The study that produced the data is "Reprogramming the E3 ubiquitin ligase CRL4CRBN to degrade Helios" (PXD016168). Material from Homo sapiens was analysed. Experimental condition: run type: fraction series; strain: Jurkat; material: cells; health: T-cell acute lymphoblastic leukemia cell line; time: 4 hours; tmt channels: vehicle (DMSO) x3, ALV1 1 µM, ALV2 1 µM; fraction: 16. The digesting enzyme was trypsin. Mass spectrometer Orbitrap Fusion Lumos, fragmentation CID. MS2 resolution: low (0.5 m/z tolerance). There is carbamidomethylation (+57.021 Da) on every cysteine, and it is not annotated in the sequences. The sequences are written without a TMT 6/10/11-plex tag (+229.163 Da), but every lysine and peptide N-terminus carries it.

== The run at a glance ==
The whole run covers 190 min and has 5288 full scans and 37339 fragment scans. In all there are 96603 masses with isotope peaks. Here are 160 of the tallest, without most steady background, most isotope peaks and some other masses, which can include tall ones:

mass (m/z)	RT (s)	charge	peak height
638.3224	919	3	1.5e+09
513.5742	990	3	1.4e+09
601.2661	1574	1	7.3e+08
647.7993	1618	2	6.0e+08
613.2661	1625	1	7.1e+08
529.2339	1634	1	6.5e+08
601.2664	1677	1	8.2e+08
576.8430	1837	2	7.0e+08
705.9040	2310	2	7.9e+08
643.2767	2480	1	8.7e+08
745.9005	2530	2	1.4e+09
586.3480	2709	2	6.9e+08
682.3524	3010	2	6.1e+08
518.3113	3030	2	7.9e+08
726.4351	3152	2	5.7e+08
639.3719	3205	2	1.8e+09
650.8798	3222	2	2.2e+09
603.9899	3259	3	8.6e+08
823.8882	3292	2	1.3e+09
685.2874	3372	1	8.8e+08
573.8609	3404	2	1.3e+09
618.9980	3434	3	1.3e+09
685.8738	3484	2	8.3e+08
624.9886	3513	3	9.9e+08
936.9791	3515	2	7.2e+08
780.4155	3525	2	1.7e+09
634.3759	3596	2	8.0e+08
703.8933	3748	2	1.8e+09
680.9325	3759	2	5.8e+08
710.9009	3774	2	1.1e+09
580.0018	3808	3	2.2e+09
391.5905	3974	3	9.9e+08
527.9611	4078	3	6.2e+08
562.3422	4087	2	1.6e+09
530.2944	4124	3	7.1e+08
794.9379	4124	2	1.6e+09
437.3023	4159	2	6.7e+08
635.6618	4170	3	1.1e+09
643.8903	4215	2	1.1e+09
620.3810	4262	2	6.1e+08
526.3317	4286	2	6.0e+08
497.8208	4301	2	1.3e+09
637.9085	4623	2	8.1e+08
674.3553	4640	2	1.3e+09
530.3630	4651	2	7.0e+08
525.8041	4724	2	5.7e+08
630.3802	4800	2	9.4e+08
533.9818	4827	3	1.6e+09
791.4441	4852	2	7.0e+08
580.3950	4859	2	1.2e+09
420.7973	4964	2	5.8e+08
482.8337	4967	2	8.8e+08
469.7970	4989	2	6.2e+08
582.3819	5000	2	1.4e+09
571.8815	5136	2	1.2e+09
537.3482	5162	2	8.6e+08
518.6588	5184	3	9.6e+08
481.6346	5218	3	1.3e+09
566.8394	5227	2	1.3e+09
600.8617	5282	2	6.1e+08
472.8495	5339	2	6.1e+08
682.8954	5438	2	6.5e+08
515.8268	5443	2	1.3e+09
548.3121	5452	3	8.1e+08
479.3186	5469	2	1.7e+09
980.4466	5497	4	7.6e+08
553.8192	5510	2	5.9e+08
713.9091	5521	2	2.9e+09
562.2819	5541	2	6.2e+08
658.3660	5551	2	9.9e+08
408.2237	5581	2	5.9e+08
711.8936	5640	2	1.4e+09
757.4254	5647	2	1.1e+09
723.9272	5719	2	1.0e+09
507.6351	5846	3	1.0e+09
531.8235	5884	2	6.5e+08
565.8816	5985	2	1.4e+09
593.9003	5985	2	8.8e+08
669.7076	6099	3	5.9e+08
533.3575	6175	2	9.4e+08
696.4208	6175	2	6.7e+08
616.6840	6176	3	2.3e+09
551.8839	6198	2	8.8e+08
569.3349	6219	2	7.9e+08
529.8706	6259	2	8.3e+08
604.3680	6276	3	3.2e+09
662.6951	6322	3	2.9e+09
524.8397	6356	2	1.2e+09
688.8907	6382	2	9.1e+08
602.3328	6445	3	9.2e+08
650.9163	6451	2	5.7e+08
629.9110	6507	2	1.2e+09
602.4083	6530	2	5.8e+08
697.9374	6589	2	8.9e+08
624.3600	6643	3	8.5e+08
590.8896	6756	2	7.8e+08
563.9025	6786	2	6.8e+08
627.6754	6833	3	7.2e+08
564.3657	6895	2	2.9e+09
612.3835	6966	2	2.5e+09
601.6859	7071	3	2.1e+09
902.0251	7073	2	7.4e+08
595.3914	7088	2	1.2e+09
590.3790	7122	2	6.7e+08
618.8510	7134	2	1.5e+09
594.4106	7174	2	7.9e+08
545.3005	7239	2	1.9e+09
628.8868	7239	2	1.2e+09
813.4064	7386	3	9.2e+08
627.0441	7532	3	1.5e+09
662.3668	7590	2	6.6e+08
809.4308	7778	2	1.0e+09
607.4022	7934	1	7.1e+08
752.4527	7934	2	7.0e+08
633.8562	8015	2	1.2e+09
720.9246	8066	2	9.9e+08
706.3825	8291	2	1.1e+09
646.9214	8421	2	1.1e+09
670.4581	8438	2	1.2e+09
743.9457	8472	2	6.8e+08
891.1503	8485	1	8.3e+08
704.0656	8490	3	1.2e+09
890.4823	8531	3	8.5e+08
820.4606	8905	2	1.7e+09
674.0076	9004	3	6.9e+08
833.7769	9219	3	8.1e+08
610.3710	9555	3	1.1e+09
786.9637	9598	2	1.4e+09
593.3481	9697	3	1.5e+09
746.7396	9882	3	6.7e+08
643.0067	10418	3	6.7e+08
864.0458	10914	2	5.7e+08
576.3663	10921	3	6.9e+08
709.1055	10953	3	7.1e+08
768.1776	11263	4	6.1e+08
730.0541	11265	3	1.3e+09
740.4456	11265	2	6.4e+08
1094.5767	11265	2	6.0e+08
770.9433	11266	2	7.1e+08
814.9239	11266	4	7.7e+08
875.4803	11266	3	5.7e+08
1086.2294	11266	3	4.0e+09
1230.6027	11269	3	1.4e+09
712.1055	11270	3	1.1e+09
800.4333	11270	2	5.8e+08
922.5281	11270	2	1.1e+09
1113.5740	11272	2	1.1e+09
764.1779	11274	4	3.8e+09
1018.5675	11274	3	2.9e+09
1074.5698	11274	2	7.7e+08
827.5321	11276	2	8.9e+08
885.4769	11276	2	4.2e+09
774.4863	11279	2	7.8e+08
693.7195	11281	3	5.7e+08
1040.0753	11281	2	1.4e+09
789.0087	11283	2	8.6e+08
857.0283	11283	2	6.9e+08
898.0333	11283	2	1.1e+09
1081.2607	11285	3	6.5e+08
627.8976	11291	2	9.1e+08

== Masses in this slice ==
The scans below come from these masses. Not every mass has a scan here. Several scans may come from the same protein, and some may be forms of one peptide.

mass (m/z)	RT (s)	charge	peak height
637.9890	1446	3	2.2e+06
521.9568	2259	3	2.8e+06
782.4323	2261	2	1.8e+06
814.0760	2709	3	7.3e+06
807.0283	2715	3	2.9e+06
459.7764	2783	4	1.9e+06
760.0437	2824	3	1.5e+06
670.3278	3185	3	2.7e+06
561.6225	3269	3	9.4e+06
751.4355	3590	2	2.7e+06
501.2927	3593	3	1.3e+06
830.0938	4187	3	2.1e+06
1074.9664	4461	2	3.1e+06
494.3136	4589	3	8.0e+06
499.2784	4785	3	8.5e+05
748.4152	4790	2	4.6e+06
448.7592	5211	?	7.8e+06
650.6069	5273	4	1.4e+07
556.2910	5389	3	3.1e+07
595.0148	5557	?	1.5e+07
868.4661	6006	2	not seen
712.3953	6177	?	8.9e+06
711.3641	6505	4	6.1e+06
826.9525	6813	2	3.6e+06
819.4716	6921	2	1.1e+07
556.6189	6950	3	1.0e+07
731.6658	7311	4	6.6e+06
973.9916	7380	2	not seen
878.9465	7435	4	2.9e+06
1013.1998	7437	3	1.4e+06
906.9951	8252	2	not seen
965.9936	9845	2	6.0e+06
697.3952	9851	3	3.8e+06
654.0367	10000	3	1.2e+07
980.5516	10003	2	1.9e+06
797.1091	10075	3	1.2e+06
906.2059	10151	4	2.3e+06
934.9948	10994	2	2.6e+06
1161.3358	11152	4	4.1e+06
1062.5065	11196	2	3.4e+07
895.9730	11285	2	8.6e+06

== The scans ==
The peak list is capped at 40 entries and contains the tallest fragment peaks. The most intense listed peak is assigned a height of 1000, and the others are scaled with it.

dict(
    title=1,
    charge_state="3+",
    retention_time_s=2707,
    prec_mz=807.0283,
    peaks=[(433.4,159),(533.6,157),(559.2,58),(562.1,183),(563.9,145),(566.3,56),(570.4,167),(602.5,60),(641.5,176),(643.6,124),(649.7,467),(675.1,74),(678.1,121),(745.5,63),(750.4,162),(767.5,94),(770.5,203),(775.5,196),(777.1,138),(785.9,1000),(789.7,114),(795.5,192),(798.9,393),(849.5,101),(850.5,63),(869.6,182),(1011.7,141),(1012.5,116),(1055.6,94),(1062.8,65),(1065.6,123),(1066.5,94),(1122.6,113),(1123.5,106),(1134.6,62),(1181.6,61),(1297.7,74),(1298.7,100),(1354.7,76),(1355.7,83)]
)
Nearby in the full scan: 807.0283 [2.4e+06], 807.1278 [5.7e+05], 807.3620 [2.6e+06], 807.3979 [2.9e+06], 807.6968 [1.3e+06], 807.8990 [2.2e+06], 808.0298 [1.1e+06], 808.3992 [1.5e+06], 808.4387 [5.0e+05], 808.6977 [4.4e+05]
Assigned peaks: y6 (566.3), y9 (767.5), y13 (1065.6), y13^2 (533.6), y14 (1122.6), y14^2 (562.1), y15^2 (643.6), y19^2 (785.9), b6 (849.5), b10 (1134.6), b11 (1297.7), b11^2 (649.7), b12 (1354.7), b12^2 (678.1), y9-NH3 (750.4), y19-H2O^2 (777.1), b6 isotope (850.5), y13 isotope (1066.5)
Best candidate: NMGGPYGGGNYGPGGSGGSGGYGGR 0.90
Source protein: Heterogeneous nuclear ribonucleoproteins A2/B1 (HNRNPA2B1, P22626)

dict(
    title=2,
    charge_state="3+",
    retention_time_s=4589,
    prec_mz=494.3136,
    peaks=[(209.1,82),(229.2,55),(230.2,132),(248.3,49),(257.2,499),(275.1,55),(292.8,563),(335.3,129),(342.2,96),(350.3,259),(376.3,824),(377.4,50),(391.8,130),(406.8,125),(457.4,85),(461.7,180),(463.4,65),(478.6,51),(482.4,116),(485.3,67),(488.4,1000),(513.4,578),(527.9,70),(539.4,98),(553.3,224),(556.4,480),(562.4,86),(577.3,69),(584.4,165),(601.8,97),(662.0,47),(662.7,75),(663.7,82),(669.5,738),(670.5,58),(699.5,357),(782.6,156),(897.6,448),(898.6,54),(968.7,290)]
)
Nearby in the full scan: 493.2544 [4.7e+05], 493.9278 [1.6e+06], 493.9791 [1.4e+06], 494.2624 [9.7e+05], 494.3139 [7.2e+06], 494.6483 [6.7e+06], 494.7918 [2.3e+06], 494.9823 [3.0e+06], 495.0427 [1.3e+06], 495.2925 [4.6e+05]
Assigned peaks: y1 (376.3), y2 (513.4), y2^2 (257.2), y3 (584.4), y3^2 (292.8), y4 (699.5), y4^2 (350.3), y5^2 (406.8), y6^2 (463.4), b3 (457.4), b3^2 (229.2), b4 (556.4), b5 (669.5), b5^2 (335.3), b6 (782.6), b6^2 (391.8), b7 (897.6), b8 (968.7), b9^2 (553.3), b4-NH3 (539.4), prec-H2O^3 (488.4), y1 isotope (377.4), b5 isotope (670.5), b7 isotope (898.6)
Best candidate: GGIVLIDAHK 0.99
Source protein: Probable E3 ubiquitin-protein ligase HERC1 (HERC1, Q15751)

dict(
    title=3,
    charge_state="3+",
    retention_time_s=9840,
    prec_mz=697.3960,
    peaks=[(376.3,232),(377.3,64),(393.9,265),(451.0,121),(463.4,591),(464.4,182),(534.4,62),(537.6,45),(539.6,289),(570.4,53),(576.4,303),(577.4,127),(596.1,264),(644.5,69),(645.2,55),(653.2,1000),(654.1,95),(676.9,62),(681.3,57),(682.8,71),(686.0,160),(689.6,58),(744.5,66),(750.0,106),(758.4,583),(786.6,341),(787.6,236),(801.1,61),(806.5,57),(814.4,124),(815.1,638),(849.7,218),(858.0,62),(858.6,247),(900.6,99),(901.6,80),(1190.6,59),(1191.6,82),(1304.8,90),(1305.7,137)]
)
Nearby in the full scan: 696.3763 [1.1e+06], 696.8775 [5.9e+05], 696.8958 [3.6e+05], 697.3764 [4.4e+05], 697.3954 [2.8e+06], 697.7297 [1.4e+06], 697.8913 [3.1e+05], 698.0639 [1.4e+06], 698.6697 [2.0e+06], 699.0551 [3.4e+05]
Assigned peaks: y1 (376.3), y2 (463.4), y3 (576.4), y4 (689.6), y5 (786.6), y5^2 (393.9), y6 (900.6), y6^2 (451.0), b7^2 (539.6), b8 (1190.6), b8^2 (596.1), b9 (1304.8), b9^2 (653.2), b11^2 (758.4), b12^2 (814.4), b13^2 (858.0), y1 isotope (377.3), y2 isotope (464.4), y3 isotope (577.4)
Best candidate: HFEGTEFLNPLISK 0.99
Source protein: Isoform 2 of YY1-associated protein 1 (YY1AP1, Q9H869-2) (or a close relative)

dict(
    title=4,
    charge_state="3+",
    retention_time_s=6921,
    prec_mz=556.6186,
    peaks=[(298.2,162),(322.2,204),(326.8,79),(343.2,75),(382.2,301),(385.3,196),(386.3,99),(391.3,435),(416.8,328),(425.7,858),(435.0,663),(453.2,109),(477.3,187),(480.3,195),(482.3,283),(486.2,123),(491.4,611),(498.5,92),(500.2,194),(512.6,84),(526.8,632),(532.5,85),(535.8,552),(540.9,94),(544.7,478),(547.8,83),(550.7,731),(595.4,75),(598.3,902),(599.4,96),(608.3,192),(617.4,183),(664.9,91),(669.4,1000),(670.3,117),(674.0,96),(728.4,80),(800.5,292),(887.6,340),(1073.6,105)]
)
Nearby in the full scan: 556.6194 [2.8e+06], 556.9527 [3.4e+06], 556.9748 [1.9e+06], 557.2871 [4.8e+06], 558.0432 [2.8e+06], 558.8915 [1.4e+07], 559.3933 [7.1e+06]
Assigned peaks: y2 (322.2), y4 (598.3), y5 (669.4), y6 (800.5), y7 (887.6), y9 (1073.6), b1 (343.2), b2 (480.3), b3 (595.4), b3^2 (298.2), b4^2 (326.8), b5^2 (391.3), b6^2 (435.0), b8^2 (535.8), b9^2 (617.4), b10^2 (674.0), b6-H2O^2 (425.7), b7-H2O^2 (491.4), b8-H2O^2 (526.8), b9-H2O^2 (608.3), b10-H2O^2 (664.9), prec-H2O^3 (550.7), y4 isotope (599.4), y5 isotope (670.3)
Best candidate: IHN(deam)GESMAYLFR 0.98
Source protein: Phosphoribosyl pyrophosphate synthase-associated protein 1 (PRPSAP1, Q14558)

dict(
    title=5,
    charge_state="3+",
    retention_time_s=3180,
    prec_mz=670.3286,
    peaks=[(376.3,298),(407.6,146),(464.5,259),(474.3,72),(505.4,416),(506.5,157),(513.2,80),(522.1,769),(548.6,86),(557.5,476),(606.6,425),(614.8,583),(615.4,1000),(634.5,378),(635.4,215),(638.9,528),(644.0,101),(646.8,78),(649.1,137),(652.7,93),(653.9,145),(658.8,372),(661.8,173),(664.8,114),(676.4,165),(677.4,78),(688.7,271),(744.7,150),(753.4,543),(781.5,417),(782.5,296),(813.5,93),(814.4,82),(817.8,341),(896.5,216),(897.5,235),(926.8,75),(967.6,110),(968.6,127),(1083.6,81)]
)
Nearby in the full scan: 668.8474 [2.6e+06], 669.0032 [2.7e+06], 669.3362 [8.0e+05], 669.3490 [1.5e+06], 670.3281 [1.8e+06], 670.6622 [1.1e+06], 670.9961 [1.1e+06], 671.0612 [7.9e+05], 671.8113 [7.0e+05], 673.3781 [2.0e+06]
Assigned peaks: y1 (376.3), y2 (505.4), y3 (634.5), y4 (781.5), y5 (896.5), y6 (967.6), b2 (474.3), b4 (676.4), b5 (813.5), b5^2 (407.6), b6^2 (464.5), b7^2 (522.1), b8^2 (557.5), b9^2 (614.8), b10^2 (688.7), b12^2 (817.8), y2 isotope (506.5), b4 isotope (677.4)
Best candidate: MISDHNDADFEEK 0.99
Source protein: Ubiquitin-associated protein 2-like (UBAP2L, Q14157)

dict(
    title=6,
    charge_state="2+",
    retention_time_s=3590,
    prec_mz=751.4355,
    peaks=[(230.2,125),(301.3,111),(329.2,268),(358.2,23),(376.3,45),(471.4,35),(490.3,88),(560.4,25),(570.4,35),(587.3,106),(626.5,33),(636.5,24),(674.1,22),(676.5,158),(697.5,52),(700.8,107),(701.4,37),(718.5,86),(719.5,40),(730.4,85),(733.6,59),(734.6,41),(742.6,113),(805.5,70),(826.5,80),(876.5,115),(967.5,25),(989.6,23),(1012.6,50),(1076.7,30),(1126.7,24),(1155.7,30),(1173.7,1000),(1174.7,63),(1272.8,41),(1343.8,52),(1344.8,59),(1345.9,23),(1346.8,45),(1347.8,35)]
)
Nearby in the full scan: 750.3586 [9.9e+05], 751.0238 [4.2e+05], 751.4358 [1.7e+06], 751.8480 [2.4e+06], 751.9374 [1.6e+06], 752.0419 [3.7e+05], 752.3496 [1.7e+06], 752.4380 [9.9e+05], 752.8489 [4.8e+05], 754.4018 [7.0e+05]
Assigned peaks: y1 (376.3), y2 (490.3), y4 (676.5), y5 (805.5), y6 (876.5), y7 (989.6), y8 (1076.7), y9 (1173.7), y9^2 (587.3), b1 (329.2), b4 (626.5), b5 (697.5), b6 (826.5), b8 (1012.6), b9 (1126.7), y1-H2O (358.2), y9-H2O (1155.7), a1 (301.3), prec-H2O^2 (742.6), y9 isotope (1174.7)
Best candidate: VPSIAEGENK 0.99
Source protein: Lysine-specific demethylase 4C (KDM4C, Q9H3R0)

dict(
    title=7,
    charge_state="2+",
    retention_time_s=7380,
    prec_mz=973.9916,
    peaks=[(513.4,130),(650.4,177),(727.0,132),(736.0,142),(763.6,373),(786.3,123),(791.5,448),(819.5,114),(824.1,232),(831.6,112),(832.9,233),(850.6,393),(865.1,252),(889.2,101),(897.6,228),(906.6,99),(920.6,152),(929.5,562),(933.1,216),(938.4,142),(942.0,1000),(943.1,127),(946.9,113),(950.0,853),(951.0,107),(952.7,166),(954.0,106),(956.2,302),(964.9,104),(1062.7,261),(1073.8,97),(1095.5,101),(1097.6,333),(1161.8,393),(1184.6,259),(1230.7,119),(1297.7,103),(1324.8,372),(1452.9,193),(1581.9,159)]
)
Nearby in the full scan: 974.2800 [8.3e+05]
Assigned peaks: y6 (786.3), y9 (1097.6), y10 (1184.6), y11 (1297.7), b3 (513.4), b4 (650.4), b5 (763.6), b6 (850.6), b8 (1062.7), b9 (1161.8), b10 (1324.8), b11 (1452.9), b11^2 (727.0), b12 (1581.9), b12^2 (791.5), b13^2 (865.1), b14^2 (929.5), prec-H2O^2 (964.9)
Best candidate: GILHLSPDVYQEM(ox)EA 0.99
Source protein: Double-stranded RNA-binding protein Staufen homolog 2 (STAU2, Q9NUL3)

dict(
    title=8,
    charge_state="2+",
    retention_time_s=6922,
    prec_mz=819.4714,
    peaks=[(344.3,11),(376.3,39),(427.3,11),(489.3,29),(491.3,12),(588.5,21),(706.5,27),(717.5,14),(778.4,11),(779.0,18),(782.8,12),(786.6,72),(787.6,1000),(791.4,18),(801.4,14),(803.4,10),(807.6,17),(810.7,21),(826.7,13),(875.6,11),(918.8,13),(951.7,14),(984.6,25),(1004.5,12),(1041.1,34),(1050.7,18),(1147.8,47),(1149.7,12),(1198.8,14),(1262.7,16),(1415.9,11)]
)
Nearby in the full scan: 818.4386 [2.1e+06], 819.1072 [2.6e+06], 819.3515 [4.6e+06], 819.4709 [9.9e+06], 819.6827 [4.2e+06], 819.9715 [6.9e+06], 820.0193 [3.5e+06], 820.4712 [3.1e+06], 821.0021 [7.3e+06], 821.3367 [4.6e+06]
Assigned peaks: y1 (376.3), y2 (489.3), y3 (588.5), y8 (1147.8), b1 (344.3), b2 (491.3), b8 (1149.7), prec-H2O^2 (810.7)
Best candidate: NM(ox)PVSFEVIK 0.90
Source protein: Double-stranded RNA-binding protein Staufen homolog 2 (STAU2, Q9NUL3)

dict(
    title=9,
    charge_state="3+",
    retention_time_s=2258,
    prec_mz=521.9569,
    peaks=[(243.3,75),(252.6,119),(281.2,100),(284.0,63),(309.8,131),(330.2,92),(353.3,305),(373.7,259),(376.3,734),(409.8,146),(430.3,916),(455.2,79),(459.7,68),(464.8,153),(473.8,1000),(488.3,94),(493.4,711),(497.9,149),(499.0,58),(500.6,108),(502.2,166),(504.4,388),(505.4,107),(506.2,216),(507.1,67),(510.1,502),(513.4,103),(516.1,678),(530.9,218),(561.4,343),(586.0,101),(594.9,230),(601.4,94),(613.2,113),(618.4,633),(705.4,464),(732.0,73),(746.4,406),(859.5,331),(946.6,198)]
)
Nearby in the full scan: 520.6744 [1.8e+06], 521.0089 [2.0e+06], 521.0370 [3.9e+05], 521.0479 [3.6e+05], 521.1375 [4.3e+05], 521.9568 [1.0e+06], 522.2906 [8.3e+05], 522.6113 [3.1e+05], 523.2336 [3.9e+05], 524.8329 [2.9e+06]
Assigned peaks: y1 (376.3), y2 (504.4), y2^2 (252.6), y3 (561.4), y3^2 (281.2), y4 (618.4), y5 (705.4), y5^2 (353.3), y6^2 (409.8), b4 (746.4), b4^2 (373.7), b5 (859.5), b5^2 (430.3), b7^2 (502.2), b8^2 (530.9), b7-H2O^2 (493.4), b9-H2O^2 (586.0), y4^2 or b3^2 (309.8), b6-H2O^2 or y7-H2O^2 (464.8), y7^2 or b6^2 (473.8), y4-NH3 or b3-NH3 (601.4), y7 or b6 (946.6), prec-H2O^3 (516.1), y2 isotope (505.4)
Best candidate: EMQQLSGGQK 0.99
Source protein: Structural maintenance of chromosomes protein 3 (SMC3, Q9UQE7)

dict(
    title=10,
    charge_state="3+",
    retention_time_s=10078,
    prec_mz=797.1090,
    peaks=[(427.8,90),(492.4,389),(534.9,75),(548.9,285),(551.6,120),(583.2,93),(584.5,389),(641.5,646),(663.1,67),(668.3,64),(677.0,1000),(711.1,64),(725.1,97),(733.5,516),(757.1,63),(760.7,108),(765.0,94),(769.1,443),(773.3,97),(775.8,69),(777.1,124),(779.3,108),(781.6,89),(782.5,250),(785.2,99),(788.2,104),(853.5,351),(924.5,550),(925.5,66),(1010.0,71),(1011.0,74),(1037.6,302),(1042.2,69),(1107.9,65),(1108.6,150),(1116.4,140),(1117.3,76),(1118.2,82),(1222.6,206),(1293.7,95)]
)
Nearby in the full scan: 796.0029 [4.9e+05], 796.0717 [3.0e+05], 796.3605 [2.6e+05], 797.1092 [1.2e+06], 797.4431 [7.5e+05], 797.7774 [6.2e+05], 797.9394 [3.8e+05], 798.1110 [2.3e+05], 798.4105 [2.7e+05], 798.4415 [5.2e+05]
Assigned peaks: y6 (782.5), y7 (853.5), y8 (924.5), y9 (1037.6), y10 (1108.6), y11 (1222.6), y12 (1293.7), b4^2 (427.8), b5^2 (492.4), b6^2 (548.9), b7^2 (584.5), b8^2 (641.5), b9^2 (677.0), b10^2 (733.5), b11^2 (769.1), y8 isotope (925.5)
Best candidate: KGPLELANALAACCLSSR 0.99
Source protein: Probable E3 ubiquitin-protein ligase HERC1 (HERC1, Q15751)

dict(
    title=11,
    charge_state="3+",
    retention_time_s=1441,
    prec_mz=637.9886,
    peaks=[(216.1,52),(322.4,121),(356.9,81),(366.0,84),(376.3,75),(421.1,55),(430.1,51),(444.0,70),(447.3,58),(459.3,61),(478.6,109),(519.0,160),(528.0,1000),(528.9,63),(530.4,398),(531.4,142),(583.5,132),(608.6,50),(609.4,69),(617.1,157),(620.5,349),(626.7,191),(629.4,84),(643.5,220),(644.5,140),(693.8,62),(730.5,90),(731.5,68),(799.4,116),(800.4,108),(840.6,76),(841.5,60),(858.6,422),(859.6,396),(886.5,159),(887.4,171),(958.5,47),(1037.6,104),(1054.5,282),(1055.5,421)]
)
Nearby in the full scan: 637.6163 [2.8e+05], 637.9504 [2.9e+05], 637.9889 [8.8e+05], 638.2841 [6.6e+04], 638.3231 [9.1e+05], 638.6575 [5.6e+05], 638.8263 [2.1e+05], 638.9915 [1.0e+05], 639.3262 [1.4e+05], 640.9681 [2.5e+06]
Assigned peaks: y7 (799.4), y8 (886.5), y8^2 (444.0), y10 (1054.5), y10^2 (528.0), b2 (459.3), b3 (530.4), b4 (643.5), b4^2 (322.4), b5 (730.5), b5^2 (366.0), b6 (858.6), b6-H2O (840.6), y10-H2O^2 or y15^3 (519.0), b3 isotope (531.4)
Best candidate: QTAISQPASGNTFSHH 0.90
Source protein: Ubiquitin-associated protein 2-like (UBAP2L, Q14157)

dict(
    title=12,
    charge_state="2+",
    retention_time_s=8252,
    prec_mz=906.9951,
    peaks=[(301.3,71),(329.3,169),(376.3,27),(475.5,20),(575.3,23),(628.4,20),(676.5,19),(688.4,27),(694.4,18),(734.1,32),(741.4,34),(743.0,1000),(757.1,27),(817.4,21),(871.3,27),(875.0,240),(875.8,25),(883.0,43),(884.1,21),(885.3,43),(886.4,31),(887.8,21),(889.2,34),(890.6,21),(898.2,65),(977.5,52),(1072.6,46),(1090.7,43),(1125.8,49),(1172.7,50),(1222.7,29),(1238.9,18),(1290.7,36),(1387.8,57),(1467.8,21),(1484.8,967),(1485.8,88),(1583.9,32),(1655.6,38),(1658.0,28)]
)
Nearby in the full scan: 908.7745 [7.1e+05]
Assigned peaks: y5 (575.3), y6 (688.4), y7 (817.4), y8 (977.5), y9 (1090.7), y11 (1290.7), y12 (1387.8), y13 (1484.8), y13^2 (743.0), b1 (329.3), b8 (1125.8), b9 (1238.9), y9-H2O (1072.6), y13-NH3 (1467.8), y13-H2O^2 (734.1), a1 (301.3), prec-H2O^2 (898.2), y13 isotope (1485.8)
Best candidate: VPPSLLCEINTNAR 0.99
Source protein: p21-activated protein kinase-interacting protein 1 (PAK1IP1, Q9NWT1)

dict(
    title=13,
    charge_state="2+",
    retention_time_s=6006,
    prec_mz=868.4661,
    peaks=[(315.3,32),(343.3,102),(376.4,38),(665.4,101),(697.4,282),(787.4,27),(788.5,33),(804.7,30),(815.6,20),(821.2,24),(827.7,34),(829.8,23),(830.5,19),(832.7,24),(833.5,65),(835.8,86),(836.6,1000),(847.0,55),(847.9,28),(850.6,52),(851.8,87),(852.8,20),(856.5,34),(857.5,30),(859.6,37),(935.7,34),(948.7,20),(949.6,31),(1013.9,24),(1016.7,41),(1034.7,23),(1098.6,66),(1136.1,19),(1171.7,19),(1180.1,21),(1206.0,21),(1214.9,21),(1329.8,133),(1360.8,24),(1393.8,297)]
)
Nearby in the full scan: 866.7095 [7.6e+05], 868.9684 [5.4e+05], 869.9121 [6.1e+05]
Assigned peaks: y8 (949.6), y12 (1393.8), y12^2 (697.4), b1 (343.3), b5 (787.4), b9 (1214.9), b6-H2O (856.5), b8-NH3 (1098.6), a1 (315.3), prec-H2O^2 (859.6)
Best candidate: LPPYSSQLVM(ox)AER 0.90
Source protein: Probable E3 ubiquitin-protein ligase HERC1 (HERC1, Q15751)

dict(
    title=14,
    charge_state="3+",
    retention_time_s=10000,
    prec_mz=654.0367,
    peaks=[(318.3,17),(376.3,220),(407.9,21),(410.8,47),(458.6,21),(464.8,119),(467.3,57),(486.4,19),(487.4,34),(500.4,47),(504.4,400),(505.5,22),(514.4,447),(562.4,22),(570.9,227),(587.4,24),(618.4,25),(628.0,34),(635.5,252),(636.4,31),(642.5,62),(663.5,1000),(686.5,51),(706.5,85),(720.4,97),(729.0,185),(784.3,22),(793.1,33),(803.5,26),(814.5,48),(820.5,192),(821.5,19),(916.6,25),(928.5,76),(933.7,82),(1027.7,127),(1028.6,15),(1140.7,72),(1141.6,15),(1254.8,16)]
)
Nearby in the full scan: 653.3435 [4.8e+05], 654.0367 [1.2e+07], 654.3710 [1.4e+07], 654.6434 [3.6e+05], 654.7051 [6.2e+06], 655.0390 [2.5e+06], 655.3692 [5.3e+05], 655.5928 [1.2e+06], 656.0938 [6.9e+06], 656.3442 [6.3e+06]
Assigned peaks: y1 (376.3), y2 (504.4), y3 (635.5), y4 (706.5), y5 (820.5), y5^2 (410.8), y6 (933.7), y6^2 (467.3), b3 (587.4), b4 (686.5), b5 (814.5), b6 (928.5), b6^2 (464.8), b7 (1027.7), b7^2 (514.4), b8 (1140.7), b8^2 (570.9), b9 (1254.8), b9^2 (628.0), b10^2 (663.5), b11^2 (729.0), b12^2 (793.1), y2-H2O (486.4), y2-NH3 (487.4), y5-NH3 (803.5), y6-NH3 (916.6), y3 isotope (636.4), y5 isotope (821.5), b7 isotope (1028.6), b8 isotope (1141.6)
Best candidate: VEEVQNVINAMQK 0.99
Source protein: Breast cancer type 1 susceptibility protein (BRCA1, P38398)

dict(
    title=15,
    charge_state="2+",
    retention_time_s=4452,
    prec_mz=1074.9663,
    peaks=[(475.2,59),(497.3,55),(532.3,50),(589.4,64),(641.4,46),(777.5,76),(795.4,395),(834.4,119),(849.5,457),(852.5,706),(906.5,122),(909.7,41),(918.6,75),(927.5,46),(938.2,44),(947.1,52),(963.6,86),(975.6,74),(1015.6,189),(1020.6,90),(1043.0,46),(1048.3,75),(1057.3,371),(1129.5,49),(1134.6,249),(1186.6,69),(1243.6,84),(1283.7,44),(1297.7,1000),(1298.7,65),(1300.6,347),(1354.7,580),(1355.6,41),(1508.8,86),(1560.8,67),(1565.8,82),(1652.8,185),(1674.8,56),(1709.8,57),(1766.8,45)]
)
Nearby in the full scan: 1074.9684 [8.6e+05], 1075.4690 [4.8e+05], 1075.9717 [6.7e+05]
Compared with scan 1, the neutral mass is about 270.15 Da lighter. The peaks in common include that scan's b6, b10, b11 and b12. Shifted by that mass: that scan's y9 to 497.3 (y6 here), y13 to 795.4 (y10 here), y14 to 852.5 (y11 here).
Assigned peaks: y6 (497.3), y8 (641.4), y10 (795.4), y11 (852.5), y12 (1015.6), y13 (1129.5), y14 (1186.6), y15 (1243.6), y16 (1300.6), y18 (1560.8), y20 (1674.8), b2 (475.2), b3 (532.3), b4 (589.4), b6 (849.5), b7 (906.5), b8 (963.6), b9 (1020.6), b10 (1134.6), b11 (1297.7), b12 (1354.7), b14 (1508.8), b15 (1565.8), b16 (1652.8), b17 (1709.8), b18 (1766.8), y10-H2O (777.5), y11-H2O (834.4), y16-NH3 (1283.7), b11 isotope (1298.7), b12 isotope (1355.6)
Best candidate: NMGGPYGGGNYGPGGSGGSGGY 0.99
Source protein: Heterogeneous nuclear ribonucleoproteins A2/B1 (HNRNPA2B1, P22626)

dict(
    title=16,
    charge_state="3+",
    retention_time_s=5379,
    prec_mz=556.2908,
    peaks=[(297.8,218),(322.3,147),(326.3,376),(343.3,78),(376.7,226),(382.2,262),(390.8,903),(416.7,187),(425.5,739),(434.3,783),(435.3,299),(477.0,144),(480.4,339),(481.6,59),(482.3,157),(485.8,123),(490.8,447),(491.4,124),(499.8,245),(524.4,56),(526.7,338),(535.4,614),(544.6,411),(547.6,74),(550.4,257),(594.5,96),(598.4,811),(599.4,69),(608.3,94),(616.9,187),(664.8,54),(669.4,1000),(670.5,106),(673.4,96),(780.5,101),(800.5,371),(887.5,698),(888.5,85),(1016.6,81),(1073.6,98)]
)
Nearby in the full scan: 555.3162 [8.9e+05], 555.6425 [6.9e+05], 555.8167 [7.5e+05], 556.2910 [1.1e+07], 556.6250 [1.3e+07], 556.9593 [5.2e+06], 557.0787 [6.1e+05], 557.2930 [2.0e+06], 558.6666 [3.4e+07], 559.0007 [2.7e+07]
Against scan 4, the neutral mass is about 0.98 Da lighter. Recurring here: scan 4's b8^2, b9^2, y2, y4, y5, y6, y7 and y9.
Assigned peaks: y2 (322.3), y3 (435.3), y4 (598.4), y5 (669.4), y6 (800.5), y7 (887.5), y8 (1016.6), y9 (1073.6), b1 (343.3), b2 (480.4), b3^2 (297.8), b4^2 (326.3), b5 (780.5), b5^2 (390.8), b6^2 (434.3), b8^2 (535.4), b9^2 (616.9), b10^2 (673.4), b6-H2O^2 (425.5), b7-H2O^2 (490.8), b7^2 or y8-H2O^2 (499.8), b3 or y10^2 (594.5), prec-H2O^3 (550.4), b2 isotope (481.6), y4 isotope (599.4), y5 isotope (670.5), y7 isotope (888.5)
Best candidate: IHNGESMAYLFR 0.99
Source protein: Phosphoribosyl pyrophosphate synthase-associated protein 1 (PRPSAP1, Q14558)

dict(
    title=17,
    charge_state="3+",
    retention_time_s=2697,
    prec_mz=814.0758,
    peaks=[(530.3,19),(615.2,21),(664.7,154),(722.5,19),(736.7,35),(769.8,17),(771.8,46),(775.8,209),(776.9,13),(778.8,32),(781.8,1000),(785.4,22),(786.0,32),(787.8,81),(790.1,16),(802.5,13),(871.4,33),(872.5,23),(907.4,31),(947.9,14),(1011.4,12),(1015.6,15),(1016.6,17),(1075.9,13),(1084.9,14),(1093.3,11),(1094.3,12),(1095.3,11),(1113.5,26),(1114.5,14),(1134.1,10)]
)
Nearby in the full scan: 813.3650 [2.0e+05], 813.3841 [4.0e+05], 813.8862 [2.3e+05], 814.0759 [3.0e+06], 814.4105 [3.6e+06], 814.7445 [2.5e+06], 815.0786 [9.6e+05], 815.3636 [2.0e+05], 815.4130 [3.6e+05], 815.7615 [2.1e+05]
Assigned peaks: -
Best candidate: no peptide assigned

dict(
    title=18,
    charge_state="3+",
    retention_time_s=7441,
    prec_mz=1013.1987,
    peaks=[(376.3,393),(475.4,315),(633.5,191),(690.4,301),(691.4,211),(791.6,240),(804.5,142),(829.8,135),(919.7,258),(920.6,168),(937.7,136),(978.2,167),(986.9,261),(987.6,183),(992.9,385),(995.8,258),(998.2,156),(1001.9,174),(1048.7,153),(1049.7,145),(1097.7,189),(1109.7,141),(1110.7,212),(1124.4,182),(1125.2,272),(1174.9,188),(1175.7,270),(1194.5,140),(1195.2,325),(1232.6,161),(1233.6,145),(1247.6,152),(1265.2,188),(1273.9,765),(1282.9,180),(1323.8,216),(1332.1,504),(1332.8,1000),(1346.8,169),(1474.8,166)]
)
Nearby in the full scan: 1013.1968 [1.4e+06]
Assigned peaks: y1 (376.3), y2 (475.4), y4 (633.5), y5 (690.4), y6 (791.6), y8 (919.7), y9 (1048.7), b6 (804.5), b10 (1232.6), b17^2 (995.8), b20^2 (1124.4), b21^2 (1174.9), b25^2 (1332.1), b14-H2O^2 (829.8), b17-H2O^2 (986.9), y8 isotope (920.6), b10 isotope (1233.6)
Best candidate: N(-nh3)GFSSVQATQLQTTQSVEGATGSAVK 0.30
Source protein: Ubiquitin-associated protein 2-like (UBAP2L, Q14157), if the peptide is right

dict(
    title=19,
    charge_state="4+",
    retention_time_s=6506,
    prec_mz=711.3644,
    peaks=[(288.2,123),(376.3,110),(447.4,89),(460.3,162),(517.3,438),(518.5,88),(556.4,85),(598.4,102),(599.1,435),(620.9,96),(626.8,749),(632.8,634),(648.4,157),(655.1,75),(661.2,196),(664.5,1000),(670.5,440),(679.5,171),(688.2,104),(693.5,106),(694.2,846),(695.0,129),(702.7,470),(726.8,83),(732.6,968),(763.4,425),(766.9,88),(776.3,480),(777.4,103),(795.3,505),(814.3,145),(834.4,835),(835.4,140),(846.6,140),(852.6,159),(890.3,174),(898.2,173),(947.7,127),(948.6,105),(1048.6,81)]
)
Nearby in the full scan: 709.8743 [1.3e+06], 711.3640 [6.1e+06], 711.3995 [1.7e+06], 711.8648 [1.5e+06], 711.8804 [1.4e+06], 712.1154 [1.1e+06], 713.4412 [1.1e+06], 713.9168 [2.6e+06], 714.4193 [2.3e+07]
Assigned peaks: y2 (288.2), y4 (460.3), y5 (517.3), y6 (648.4), y7 (763.4), y8 (834.4), y10 (1048.6), b13^3 (556.4), b14^2 (898.2), b14^3 (599.1), b15^3 (632.8), b16^3 (670.5), b17^3 (694.2), b18^3 (732.6), b19^3 (776.3), b20^3 (795.3), b21^3 (814.3), b22^3 (852.6), b23^3 (890.3), y5 isotope (518.5), y8 isotope (835.4)
Best candidate: TLAAHDRDNQTTLQTLADMGGDLR 0.99
Source protein: Probable E3 ubiquitin-protein ligase HERC1 (HERC1, Q15751)

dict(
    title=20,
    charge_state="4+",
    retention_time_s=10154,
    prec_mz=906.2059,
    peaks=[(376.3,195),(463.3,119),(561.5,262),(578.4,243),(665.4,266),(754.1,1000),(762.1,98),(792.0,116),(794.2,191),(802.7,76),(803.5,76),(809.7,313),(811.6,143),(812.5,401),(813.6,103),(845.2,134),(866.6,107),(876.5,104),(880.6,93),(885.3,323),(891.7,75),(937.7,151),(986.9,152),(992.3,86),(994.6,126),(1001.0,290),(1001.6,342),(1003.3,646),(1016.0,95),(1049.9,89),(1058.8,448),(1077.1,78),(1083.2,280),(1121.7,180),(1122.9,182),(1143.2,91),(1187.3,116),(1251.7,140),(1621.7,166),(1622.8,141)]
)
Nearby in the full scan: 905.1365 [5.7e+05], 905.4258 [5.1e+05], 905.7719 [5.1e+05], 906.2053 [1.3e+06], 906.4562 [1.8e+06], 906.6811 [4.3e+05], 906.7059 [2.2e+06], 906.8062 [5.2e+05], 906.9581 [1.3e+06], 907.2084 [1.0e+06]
Assigned peaks: y1 (376.3), y2 (463.3), y3 (578.4), y4 (665.4), y5 (812.5), y8 (1121.7), y8^2 (561.5), y13^2 (809.7), y14^2 (845.2), y17^2 (1001.0), y18^2 (1058.8), b6 (876.5), b12^2 (754.1), b13 (1621.7), b13^2 (811.6), b17^2 (1003.3), b21^2 (1187.3), y17-H2O^2 (992.3), y5 isotope (813.6), b13 isotope (1622.8)
Best candidate: TPSTMENDSSNLDPSQAPSLAQPLVFSN(deam)SK 0.90
Source protein: Ubiquitin-associated protein 2-like (UBAP2L, Q14157)

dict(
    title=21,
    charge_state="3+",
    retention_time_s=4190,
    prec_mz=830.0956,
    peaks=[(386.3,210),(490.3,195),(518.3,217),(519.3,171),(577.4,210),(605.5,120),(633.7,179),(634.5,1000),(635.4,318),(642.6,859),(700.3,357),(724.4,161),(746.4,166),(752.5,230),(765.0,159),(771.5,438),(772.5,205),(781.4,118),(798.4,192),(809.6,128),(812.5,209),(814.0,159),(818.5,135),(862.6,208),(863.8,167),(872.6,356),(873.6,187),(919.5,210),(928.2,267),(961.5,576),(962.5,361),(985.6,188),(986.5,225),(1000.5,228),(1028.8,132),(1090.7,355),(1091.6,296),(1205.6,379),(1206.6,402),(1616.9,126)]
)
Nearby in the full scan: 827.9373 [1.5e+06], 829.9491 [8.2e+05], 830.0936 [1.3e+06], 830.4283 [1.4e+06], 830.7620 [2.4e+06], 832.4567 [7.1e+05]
Assigned peaks: y3 (490.3), y4 (577.4), y5 (634.5), y6 (771.5), y6^2 (386.3), y7 (872.6), y8 (985.6), y11^2 (642.6), y12^2 (700.3), y14^2 (814.0), b6 (961.5), b7 (1090.7), b8 (1205.6), b11^2 (752.5), b12 (1616.9), b14^2 (928.2), b17^2 (1028.8), y5 isotope (635.4), y6 isotope (772.5), y7 isotope (873.6), b6 isotope (962.5), b7 isotope (1091.6)
Best candidate: AQCCLVEN(deam)GQILTHGSGGK 0.95
Source protein: Probable E3 ubiquitin-protein ligase HERC1 (HERC1, Q15751)

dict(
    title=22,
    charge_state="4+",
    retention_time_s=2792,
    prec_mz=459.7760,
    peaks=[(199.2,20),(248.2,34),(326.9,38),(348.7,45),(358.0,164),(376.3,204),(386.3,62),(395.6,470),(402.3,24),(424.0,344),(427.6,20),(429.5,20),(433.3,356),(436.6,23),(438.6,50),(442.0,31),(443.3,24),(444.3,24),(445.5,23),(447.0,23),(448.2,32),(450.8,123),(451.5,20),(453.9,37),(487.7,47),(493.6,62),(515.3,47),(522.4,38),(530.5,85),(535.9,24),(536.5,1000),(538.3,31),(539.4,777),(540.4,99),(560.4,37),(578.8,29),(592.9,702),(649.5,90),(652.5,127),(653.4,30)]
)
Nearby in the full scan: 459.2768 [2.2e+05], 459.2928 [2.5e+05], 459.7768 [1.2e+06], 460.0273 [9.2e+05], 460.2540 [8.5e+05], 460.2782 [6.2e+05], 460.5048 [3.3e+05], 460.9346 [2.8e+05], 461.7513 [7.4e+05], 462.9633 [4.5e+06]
Assigned peaks: -
Best candidate: unidentified

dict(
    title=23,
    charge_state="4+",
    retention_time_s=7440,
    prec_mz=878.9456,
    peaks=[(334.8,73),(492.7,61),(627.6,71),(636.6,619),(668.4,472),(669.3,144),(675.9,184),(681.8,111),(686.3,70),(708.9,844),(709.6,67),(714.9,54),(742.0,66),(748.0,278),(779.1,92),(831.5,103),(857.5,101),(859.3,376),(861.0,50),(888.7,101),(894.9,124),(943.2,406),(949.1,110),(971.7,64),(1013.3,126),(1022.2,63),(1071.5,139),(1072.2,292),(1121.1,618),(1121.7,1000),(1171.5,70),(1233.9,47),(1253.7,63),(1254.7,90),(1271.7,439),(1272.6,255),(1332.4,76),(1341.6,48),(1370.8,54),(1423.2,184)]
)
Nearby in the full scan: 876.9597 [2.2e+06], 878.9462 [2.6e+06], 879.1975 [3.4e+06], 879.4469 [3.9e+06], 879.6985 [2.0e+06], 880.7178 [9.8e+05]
Assigned peaks: y7 (668.4), y7^2 (334.8), y8 (831.5), y12 (1271.7), y12^2 (636.6), y13 (1370.8), y13^2 (686.3), b6^2 (492.7), b11^2 (779.1), b12^2 (859.3), b14^2 (971.7), b15^2 (1022.2), b16^2 (1071.5), b17^2 (1121.1), b19^2 (1233.9), b21^2 (1341.6), b22^2 (1423.2), y12-H2O (1253.7), y12-NH3 (1254.7), b15-H2O^2 (1013.3), b21-H2O^2 (1332.4), a5 (857.5), y7 isotope (669.3), y12 isotope (1272.6)
Best candidate: REELQVPEFQACPQTVVPQNTYPAGGNPR at M+1 0.85
Source protein: Zinc finger protein 496 (ZNF496, Q96IT1)

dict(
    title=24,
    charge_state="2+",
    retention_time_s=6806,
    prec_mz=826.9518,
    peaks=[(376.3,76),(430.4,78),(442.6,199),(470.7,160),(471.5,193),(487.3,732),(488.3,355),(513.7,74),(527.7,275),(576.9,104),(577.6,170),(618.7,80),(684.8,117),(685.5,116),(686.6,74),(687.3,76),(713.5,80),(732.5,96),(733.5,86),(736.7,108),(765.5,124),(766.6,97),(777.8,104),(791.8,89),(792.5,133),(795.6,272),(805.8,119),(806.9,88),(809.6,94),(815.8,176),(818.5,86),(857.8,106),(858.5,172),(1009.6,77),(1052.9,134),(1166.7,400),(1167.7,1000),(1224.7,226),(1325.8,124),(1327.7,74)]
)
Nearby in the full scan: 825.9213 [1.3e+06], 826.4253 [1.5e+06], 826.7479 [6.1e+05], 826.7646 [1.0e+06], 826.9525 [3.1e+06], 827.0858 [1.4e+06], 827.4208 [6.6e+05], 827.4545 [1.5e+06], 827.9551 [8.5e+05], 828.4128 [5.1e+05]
Assigned peaks: y4 (487.3), b2 (430.4), b4 (713.5), b9 (1166.7), b5-H2O (792.5), a4 (685.5)
Best candidate: VTPWPLGADPQSR 0.90
Source protein: Oxysterols receptor LXR-beta (NR1H2, P55055)

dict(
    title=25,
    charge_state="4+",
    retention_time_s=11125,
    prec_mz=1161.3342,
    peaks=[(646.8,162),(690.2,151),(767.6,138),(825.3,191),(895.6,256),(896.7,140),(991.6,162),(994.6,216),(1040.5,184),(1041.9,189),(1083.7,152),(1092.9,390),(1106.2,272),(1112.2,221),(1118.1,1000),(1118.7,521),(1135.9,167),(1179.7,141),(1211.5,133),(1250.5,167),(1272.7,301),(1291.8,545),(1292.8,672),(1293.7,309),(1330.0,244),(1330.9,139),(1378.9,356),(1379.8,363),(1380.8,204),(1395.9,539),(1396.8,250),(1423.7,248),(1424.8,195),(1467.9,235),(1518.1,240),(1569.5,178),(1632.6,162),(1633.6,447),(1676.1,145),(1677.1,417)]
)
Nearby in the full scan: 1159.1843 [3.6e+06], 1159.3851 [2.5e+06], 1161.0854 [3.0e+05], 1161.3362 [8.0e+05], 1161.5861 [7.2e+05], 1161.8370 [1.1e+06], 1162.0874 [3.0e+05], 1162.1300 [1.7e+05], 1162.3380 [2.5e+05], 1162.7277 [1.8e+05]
Assigned peaks: y4 (767.6), y5 (895.6), y6 (994.6), y9 (1291.8), y9^2 (646.8), y10 (1378.9), y10^2 (690.2), b18^2 (991.6), b20^2 (1092.9), b22^2 (1179.7), b23^2 (1272.7), b25^2 (1395.9), b27^2 (1467.9), b28^2 (1518.1), b20-H2O^2 (1083.7), y5 isotope (896.7), y10 isotope (1379.8)
Best candidate: TAQALAQLAAQHSQ(deam)SGSTTTSSWDMGSTTQSPSLVQYDLK 0.20 or TAQALAQLAAQ(deam)HSQSGSTTTSSWDMGSTTQSPSLVQYDLK 0.20 or TAQALAQ(deam)LAAQHSQSGSTTTSSWDMGSTTQSPSLVQYDLK 0.20 or TAQ(deam)ALAQLAAQHSQSGSTTTSSWDMGSTTQSPSLVQYDLK 0.20
Positional isomers that this scan does not fully resolve.
Source protein: Ubiquitin-associated protein 2-like (UBAP2L, Q14157), if the peptide is right

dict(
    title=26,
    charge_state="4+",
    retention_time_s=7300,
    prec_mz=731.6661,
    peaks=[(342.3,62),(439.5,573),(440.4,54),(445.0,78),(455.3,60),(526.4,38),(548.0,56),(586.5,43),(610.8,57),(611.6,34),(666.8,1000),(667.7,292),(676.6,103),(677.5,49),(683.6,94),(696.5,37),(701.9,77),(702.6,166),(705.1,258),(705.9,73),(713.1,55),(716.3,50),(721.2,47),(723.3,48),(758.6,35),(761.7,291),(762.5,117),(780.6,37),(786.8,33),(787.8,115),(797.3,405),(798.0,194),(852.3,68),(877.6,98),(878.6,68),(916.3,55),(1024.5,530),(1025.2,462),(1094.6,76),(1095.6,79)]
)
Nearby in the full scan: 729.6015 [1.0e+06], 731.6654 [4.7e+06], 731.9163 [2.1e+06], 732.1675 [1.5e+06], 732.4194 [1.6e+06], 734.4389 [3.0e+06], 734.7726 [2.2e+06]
Assigned peaks: y3 (586.5), y4 (683.6), y5 (780.6), y6 (877.6), y6^2 (439.5), y8^2 (666.8), y10^2 (758.6), b7 (1094.6), b9^2 (676.6), b10^2 (705.1), b11^2 (761.7), b12^2 (797.3), b14^2 (1024.5), y6 isotope (878.6)
Best candidate: EYTDENIQEGLAPKPPPPIK 0.90
Source protein: Mediator of RNA polymerase II transcription subunit 7 (MED7, O43513)

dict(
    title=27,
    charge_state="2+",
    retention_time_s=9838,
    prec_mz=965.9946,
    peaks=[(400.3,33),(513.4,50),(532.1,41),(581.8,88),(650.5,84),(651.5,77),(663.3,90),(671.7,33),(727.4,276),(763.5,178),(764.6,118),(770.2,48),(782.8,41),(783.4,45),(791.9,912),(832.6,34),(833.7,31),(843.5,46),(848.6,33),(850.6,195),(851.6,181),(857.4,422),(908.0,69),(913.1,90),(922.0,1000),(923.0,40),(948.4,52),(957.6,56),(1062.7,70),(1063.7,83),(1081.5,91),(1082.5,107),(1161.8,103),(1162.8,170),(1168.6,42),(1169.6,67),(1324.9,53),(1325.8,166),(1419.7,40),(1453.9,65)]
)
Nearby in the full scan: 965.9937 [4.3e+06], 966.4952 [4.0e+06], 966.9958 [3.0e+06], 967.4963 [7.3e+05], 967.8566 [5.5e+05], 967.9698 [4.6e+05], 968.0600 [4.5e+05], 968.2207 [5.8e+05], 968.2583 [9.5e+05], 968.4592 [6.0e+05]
Compared with scan 7, this peptide measures about 15.99 Da lighter. The peaks in common include that scan's b3, b4, b5, b6, b8, b9, b10 and b12^2. Moved by the same mass, divided by the ion's charge: that scan's b13^2 to 857.4, y6 to 770.2, y9 to 1081.5, y10 to 1168.6.
Assigned peaks: y6 (770.2), y9 (1081.5), y10 (1168.6), b2 (400.3), b3 (513.4), b4 (650.5), b5 (763.5), b6 (850.6), b8 (1062.7), b9 (1161.8), b9^2 (581.8), b10 (1324.9), b12^2 (791.9), b13^2 (857.4), b6-H2O (832.6)
Best candidate: GILHLSPDVYQEMEA 0.99
Source protein: Double-stranded RNA-binding protein Staufen homolog 2 (STAU2, Q9NUL3)

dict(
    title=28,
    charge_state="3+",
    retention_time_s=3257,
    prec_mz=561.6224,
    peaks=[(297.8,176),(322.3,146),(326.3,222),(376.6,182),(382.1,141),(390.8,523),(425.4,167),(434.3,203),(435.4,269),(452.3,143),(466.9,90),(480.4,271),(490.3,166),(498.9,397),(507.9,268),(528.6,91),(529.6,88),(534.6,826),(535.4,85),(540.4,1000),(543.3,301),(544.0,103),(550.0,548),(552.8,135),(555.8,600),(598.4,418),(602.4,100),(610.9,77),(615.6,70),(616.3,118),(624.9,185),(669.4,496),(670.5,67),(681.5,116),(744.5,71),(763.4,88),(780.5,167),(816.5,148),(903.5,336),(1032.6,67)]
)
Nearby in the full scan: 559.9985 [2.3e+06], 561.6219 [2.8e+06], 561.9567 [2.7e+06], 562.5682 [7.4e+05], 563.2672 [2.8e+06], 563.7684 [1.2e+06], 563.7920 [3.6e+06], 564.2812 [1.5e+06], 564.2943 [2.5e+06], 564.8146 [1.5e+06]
Compared with scan 16, this peptide measures about 15.99 Da heavier. The peaks in common include that scan's b4^2, b5, b5^2, b6^2, y2, y3, y4 and y5. Moved by the same mass, divided by the ion's charge: scan 16's b8^2 to 543.3, b9^2 to 624.9, b10^2 to 681.5, y6 to 816.5, y7 to 903.5.
Assigned peaks: y2 (322.3), y3 (435.4), y4 (598.4), y5 (669.4), y6 (816.5), y7 (903.5), y8 (1032.6), y10^2 (602.4), b2 (480.4), b3^2 (297.8), b4^2 (326.3), b5 (780.5), b5^2 (390.8), b6^2 (434.3), b8^2 (543.3), b9^2 (624.9), b10^2 (681.5), b5-NH3 (763.4), b6-H2O^2 (425.4), b7-H2O^2 (498.9), y7^2 or a2 (452.3), b7^2 or y8-H2O^2 (507.9), prec-H2O^3 (555.8), y5 isotope (670.5)
Best candidate: IHNGESM(ox)AYLFR 0.95
Source protein: Phosphoribosyl pyrophosphate synthase-associated protein 1 (PRPSAP1, Q14558)

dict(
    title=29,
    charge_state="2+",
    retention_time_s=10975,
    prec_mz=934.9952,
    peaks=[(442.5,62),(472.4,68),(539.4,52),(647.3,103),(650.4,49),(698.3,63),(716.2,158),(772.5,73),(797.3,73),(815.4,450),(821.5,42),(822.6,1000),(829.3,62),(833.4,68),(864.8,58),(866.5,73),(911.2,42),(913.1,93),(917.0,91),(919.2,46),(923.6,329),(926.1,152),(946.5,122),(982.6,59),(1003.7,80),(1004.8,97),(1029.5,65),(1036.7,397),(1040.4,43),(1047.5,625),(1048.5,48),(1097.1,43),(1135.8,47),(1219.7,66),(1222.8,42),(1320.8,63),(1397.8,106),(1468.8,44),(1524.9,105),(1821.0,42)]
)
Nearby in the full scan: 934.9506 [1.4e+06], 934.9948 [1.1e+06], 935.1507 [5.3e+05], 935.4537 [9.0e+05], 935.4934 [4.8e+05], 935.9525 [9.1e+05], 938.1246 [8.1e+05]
Assigned peaks: y4 (472.4), y7 (815.4), y9 (1003.7), y11 (1219.7), y12 (1320.8), y14 (1524.9), b4 (650.4), b6 (866.5), b11 (1397.8), b12 (1468.8), prec-H2O^2 (926.1)
Best candidate: DGFTSESTTLEALLR 0.99
Source protein: Zinc finger protein DPF3 (DPF3, Q92784)

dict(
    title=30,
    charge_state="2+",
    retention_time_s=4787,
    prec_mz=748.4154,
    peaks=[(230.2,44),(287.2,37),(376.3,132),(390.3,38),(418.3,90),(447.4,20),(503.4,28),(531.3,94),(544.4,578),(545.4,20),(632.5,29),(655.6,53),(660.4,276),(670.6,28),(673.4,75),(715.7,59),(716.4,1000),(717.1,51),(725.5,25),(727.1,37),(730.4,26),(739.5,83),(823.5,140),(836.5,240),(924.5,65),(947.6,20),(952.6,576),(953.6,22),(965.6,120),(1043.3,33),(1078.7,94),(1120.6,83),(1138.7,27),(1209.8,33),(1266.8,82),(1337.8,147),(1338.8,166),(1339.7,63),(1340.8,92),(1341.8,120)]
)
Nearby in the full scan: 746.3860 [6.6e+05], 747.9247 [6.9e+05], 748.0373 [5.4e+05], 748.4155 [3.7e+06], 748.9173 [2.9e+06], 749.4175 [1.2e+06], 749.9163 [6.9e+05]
Assigned peaks: y1 (376.3), y2 (447.4), y3 (544.4), y4 (673.4), y5 (836.5), y6 (965.6), y7 (1078.7), y8 (1209.8), b1 (287.2), b2 (418.3), b3 (531.3), b4 (660.4), b5 (823.5), b6 (952.6), b8 (1120.6), y4-H2O (655.6), y6-H2O (947.6), a2 (390.3), a3 (503.4), a4 (632.5), a6 (924.5), prec-H2O^2 (739.5), y3 isotope (545.4), b6 isotope (953.6)
Best candidate: GMLEYEPAK 0.99
Source protein: Serine/threonine-protein kinase STK11 (STK11, Q15831)

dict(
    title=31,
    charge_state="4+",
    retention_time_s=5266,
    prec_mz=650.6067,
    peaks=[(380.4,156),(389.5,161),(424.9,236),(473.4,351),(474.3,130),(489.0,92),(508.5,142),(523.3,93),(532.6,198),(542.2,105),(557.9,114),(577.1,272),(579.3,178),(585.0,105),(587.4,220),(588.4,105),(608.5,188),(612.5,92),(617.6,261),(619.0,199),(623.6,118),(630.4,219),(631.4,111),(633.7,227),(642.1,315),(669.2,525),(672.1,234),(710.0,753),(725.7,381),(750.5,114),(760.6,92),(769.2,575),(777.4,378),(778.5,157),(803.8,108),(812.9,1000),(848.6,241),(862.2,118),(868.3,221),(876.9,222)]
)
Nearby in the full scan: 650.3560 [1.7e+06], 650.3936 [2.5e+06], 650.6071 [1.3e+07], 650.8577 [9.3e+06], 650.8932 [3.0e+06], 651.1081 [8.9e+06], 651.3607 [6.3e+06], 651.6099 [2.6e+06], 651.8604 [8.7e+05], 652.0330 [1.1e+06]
Assigned peaks: y2 (473.4), y3 (587.4), y4 (750.5), y6^2 (508.5), y7^2 (577.1), y9^2 (669.2), y10^2 (725.7), y11^2 (769.2), y12^2 (812.9), y13^2 (876.9), b4 (630.4), b5 (777.4), b6 (848.6), b10-H2O^2 (623.6), b17^3 or y17^3 (710.0), y2 isotope (474.3), y3 isotope (588.4), b4 isotope (631.4), b5 isotope (778.5)
Best candidate: ELGTFAQSSIALHHQYNPK 0.99
Source protein: Isoform 2 of YY1-associated protein 1 (YY1AP1, Q9H869-2) (or a close relative)

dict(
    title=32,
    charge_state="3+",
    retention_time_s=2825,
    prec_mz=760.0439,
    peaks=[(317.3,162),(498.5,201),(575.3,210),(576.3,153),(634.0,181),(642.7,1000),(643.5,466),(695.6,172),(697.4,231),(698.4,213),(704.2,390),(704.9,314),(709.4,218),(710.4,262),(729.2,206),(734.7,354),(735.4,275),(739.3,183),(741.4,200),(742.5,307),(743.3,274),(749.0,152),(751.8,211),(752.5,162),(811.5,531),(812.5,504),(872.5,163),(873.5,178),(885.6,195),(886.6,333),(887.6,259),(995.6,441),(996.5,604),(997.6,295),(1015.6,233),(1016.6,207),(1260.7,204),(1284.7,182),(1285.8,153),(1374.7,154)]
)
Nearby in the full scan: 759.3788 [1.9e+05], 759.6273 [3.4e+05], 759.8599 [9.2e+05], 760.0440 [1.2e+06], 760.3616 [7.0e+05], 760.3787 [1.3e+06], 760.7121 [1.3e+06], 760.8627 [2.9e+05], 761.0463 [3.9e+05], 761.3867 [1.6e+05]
Assigned peaks: y5 (575.3), y8 (872.5), y12^2 (642.7), y14^2 (734.7), b1 (317.3), b5 (697.4), b6 (811.5), b8 (995.6), b8^2 (498.5), b12^2 (704.2), y7-H2O (741.4)
Best candidate: SPPGENPSPQGELPSPESSR 0.90
Source protein: Zinc finger protein 496 (ZNF496, Q96IT1)

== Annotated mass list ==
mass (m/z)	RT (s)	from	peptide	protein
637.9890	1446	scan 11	QTAISQPASGNTFSHH	UBAP2L
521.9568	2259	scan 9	EMQQLSGGQK	SMC3
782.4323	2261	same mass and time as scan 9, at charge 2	EMQQLSGGQK	SMC3
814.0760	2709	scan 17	unknown	-
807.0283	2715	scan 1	NMGGPYGGGNYGPGGSGGSGGYGGR	HNRNPA2B1
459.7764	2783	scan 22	unknown	-
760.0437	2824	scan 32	SPPGENPSPQGELPSPESSR	ZNF496
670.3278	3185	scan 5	MISDHNDADFEEK	UBAP2L
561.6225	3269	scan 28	IHNGESM(ox)AYLFR	PRPSAP1
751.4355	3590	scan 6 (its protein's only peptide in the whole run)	VPSIAEGENK	KDM4C (rests on one peptide)
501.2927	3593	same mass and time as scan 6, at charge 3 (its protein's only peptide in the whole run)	VPSIAEGENK	KDM4C (rests on one peptide)
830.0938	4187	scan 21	AQCCLVEN(deam)GQILTHGSGGK	HERC1
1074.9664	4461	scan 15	NMGGPYGGGNYGPGGSGGSGGY	HNRNPA2B1
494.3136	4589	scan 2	GGIVLIDAHK	HERC1
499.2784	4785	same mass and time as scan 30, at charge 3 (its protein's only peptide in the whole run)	GMLEYEPAK	STK11 (rests on one peptide)
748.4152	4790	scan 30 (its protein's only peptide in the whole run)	GMLEYEPAK	STK11 (rests on one peptide)
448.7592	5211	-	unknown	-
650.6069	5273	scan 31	ELGTFAQSSIALHHQYNPK	YY1AP1 (or a close relative)
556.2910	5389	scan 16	IHNGESMAYLFR	PRPSAP1
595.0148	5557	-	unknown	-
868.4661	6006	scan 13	LPPYSSQLVM(ox)AER	HERC1
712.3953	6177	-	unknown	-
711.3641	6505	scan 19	TLAAHDRDNQTTLQTLADMGGDLR	HERC1
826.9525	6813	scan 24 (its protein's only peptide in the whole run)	VTPWPLGADPQSR	NR1H2 (rests on one peptide)
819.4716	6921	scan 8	NM(ox)PVSFEVIK	STAU2
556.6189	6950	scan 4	IHN(deam)GESMAYLFR	PRPSAP1
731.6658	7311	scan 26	EYTDENIQEGLAPKPPPPIK	MED7
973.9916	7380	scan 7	GILHLSPDVYQEM(ox)EA	STAU2
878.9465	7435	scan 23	REELQVPEFQACPQTVVPQNTYPAGGNPR at M+1	ZNF496
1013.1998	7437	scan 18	N(-nh3)GFSSVQATQLQTTQSVEGATGSAVK (only a guess)	UBAP2L, if the peptide is right
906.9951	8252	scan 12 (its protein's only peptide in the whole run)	VPPSLLCEINTNAR	PAK1IP1 (rests on one peptide)
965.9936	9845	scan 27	GILHLSPDVYQEMEA	STAU2
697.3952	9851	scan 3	HFEGTEFLNPLISK	YY1AP1 (or a close relative)
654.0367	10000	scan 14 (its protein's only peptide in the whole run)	VEEVQNVINAMQK	BRCA1 (rests on one peptide)
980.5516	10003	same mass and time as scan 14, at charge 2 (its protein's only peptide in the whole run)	VEEVQNVINAMQK	BRCA1 (rests on one peptide)
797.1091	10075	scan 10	KGPLELANALAACCLSSR	HERC1
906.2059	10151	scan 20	TPSTMENDSSNLDPSQAPSLAQPLVFSN(deam)SK	UBAP2L
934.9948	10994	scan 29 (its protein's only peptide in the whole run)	DGFTSESTTLEALLR	DPF3 (rests on one peptide)
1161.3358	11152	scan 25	TAQALAQLAAQHSQ(deam)SGSTTTSSWDMGSTTQSPSLVQYDLK (only a guess)	UBAP2L, if the peptide is right
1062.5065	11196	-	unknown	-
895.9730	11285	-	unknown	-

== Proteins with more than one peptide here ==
- Scans 1 and 15: 2 peptides of Heterogeneous nuclear ribonucleoproteins A2/B1 (HNRNPA2B1, P22626). These scans cover residues 326-350 of its 353 residues.
- Scans 2, 10, 13, 19 and 21: 5 peptides of Probable E3 ubiquitin-protein ligase HERC1 (HERC1, Q15751). These scans cover residues 2040-2058, 3361-3378, 3394-3417, 3617-3626 and 4817-4829 of its 4861 residues.
- Scans 3 and 31: 2 peptides of Isoform 2 of YY1-associated protein 1 (YY1AP1, Q9H869-2). These scans cover residues 139-157 and 251-264 of its 750 residues. Each could also come from a close relative.
- Scans 5, 11 and 20: 3 peptides of Ubiquitin-associated protein 2-like (UBAP2L, Q14157). These scans cover residues 41-53 and 291-336 of its 1087 residues. Scans 18 and 25 may belong here too.
- Scans 7, 8 and 27: 2 peptides of Double-stranded RNA-binding protein Staufen homolog 2 (STAU2, Q9NUL3). These scans cover residues 220-229 and 411-425 of its 570 residues.
- Scans 23 and 32: 2 peptides of Zinc finger protein 496 (ZNF496, Q96IT1). These scans cover residues 23-42 and 313-341 of its 587 residues.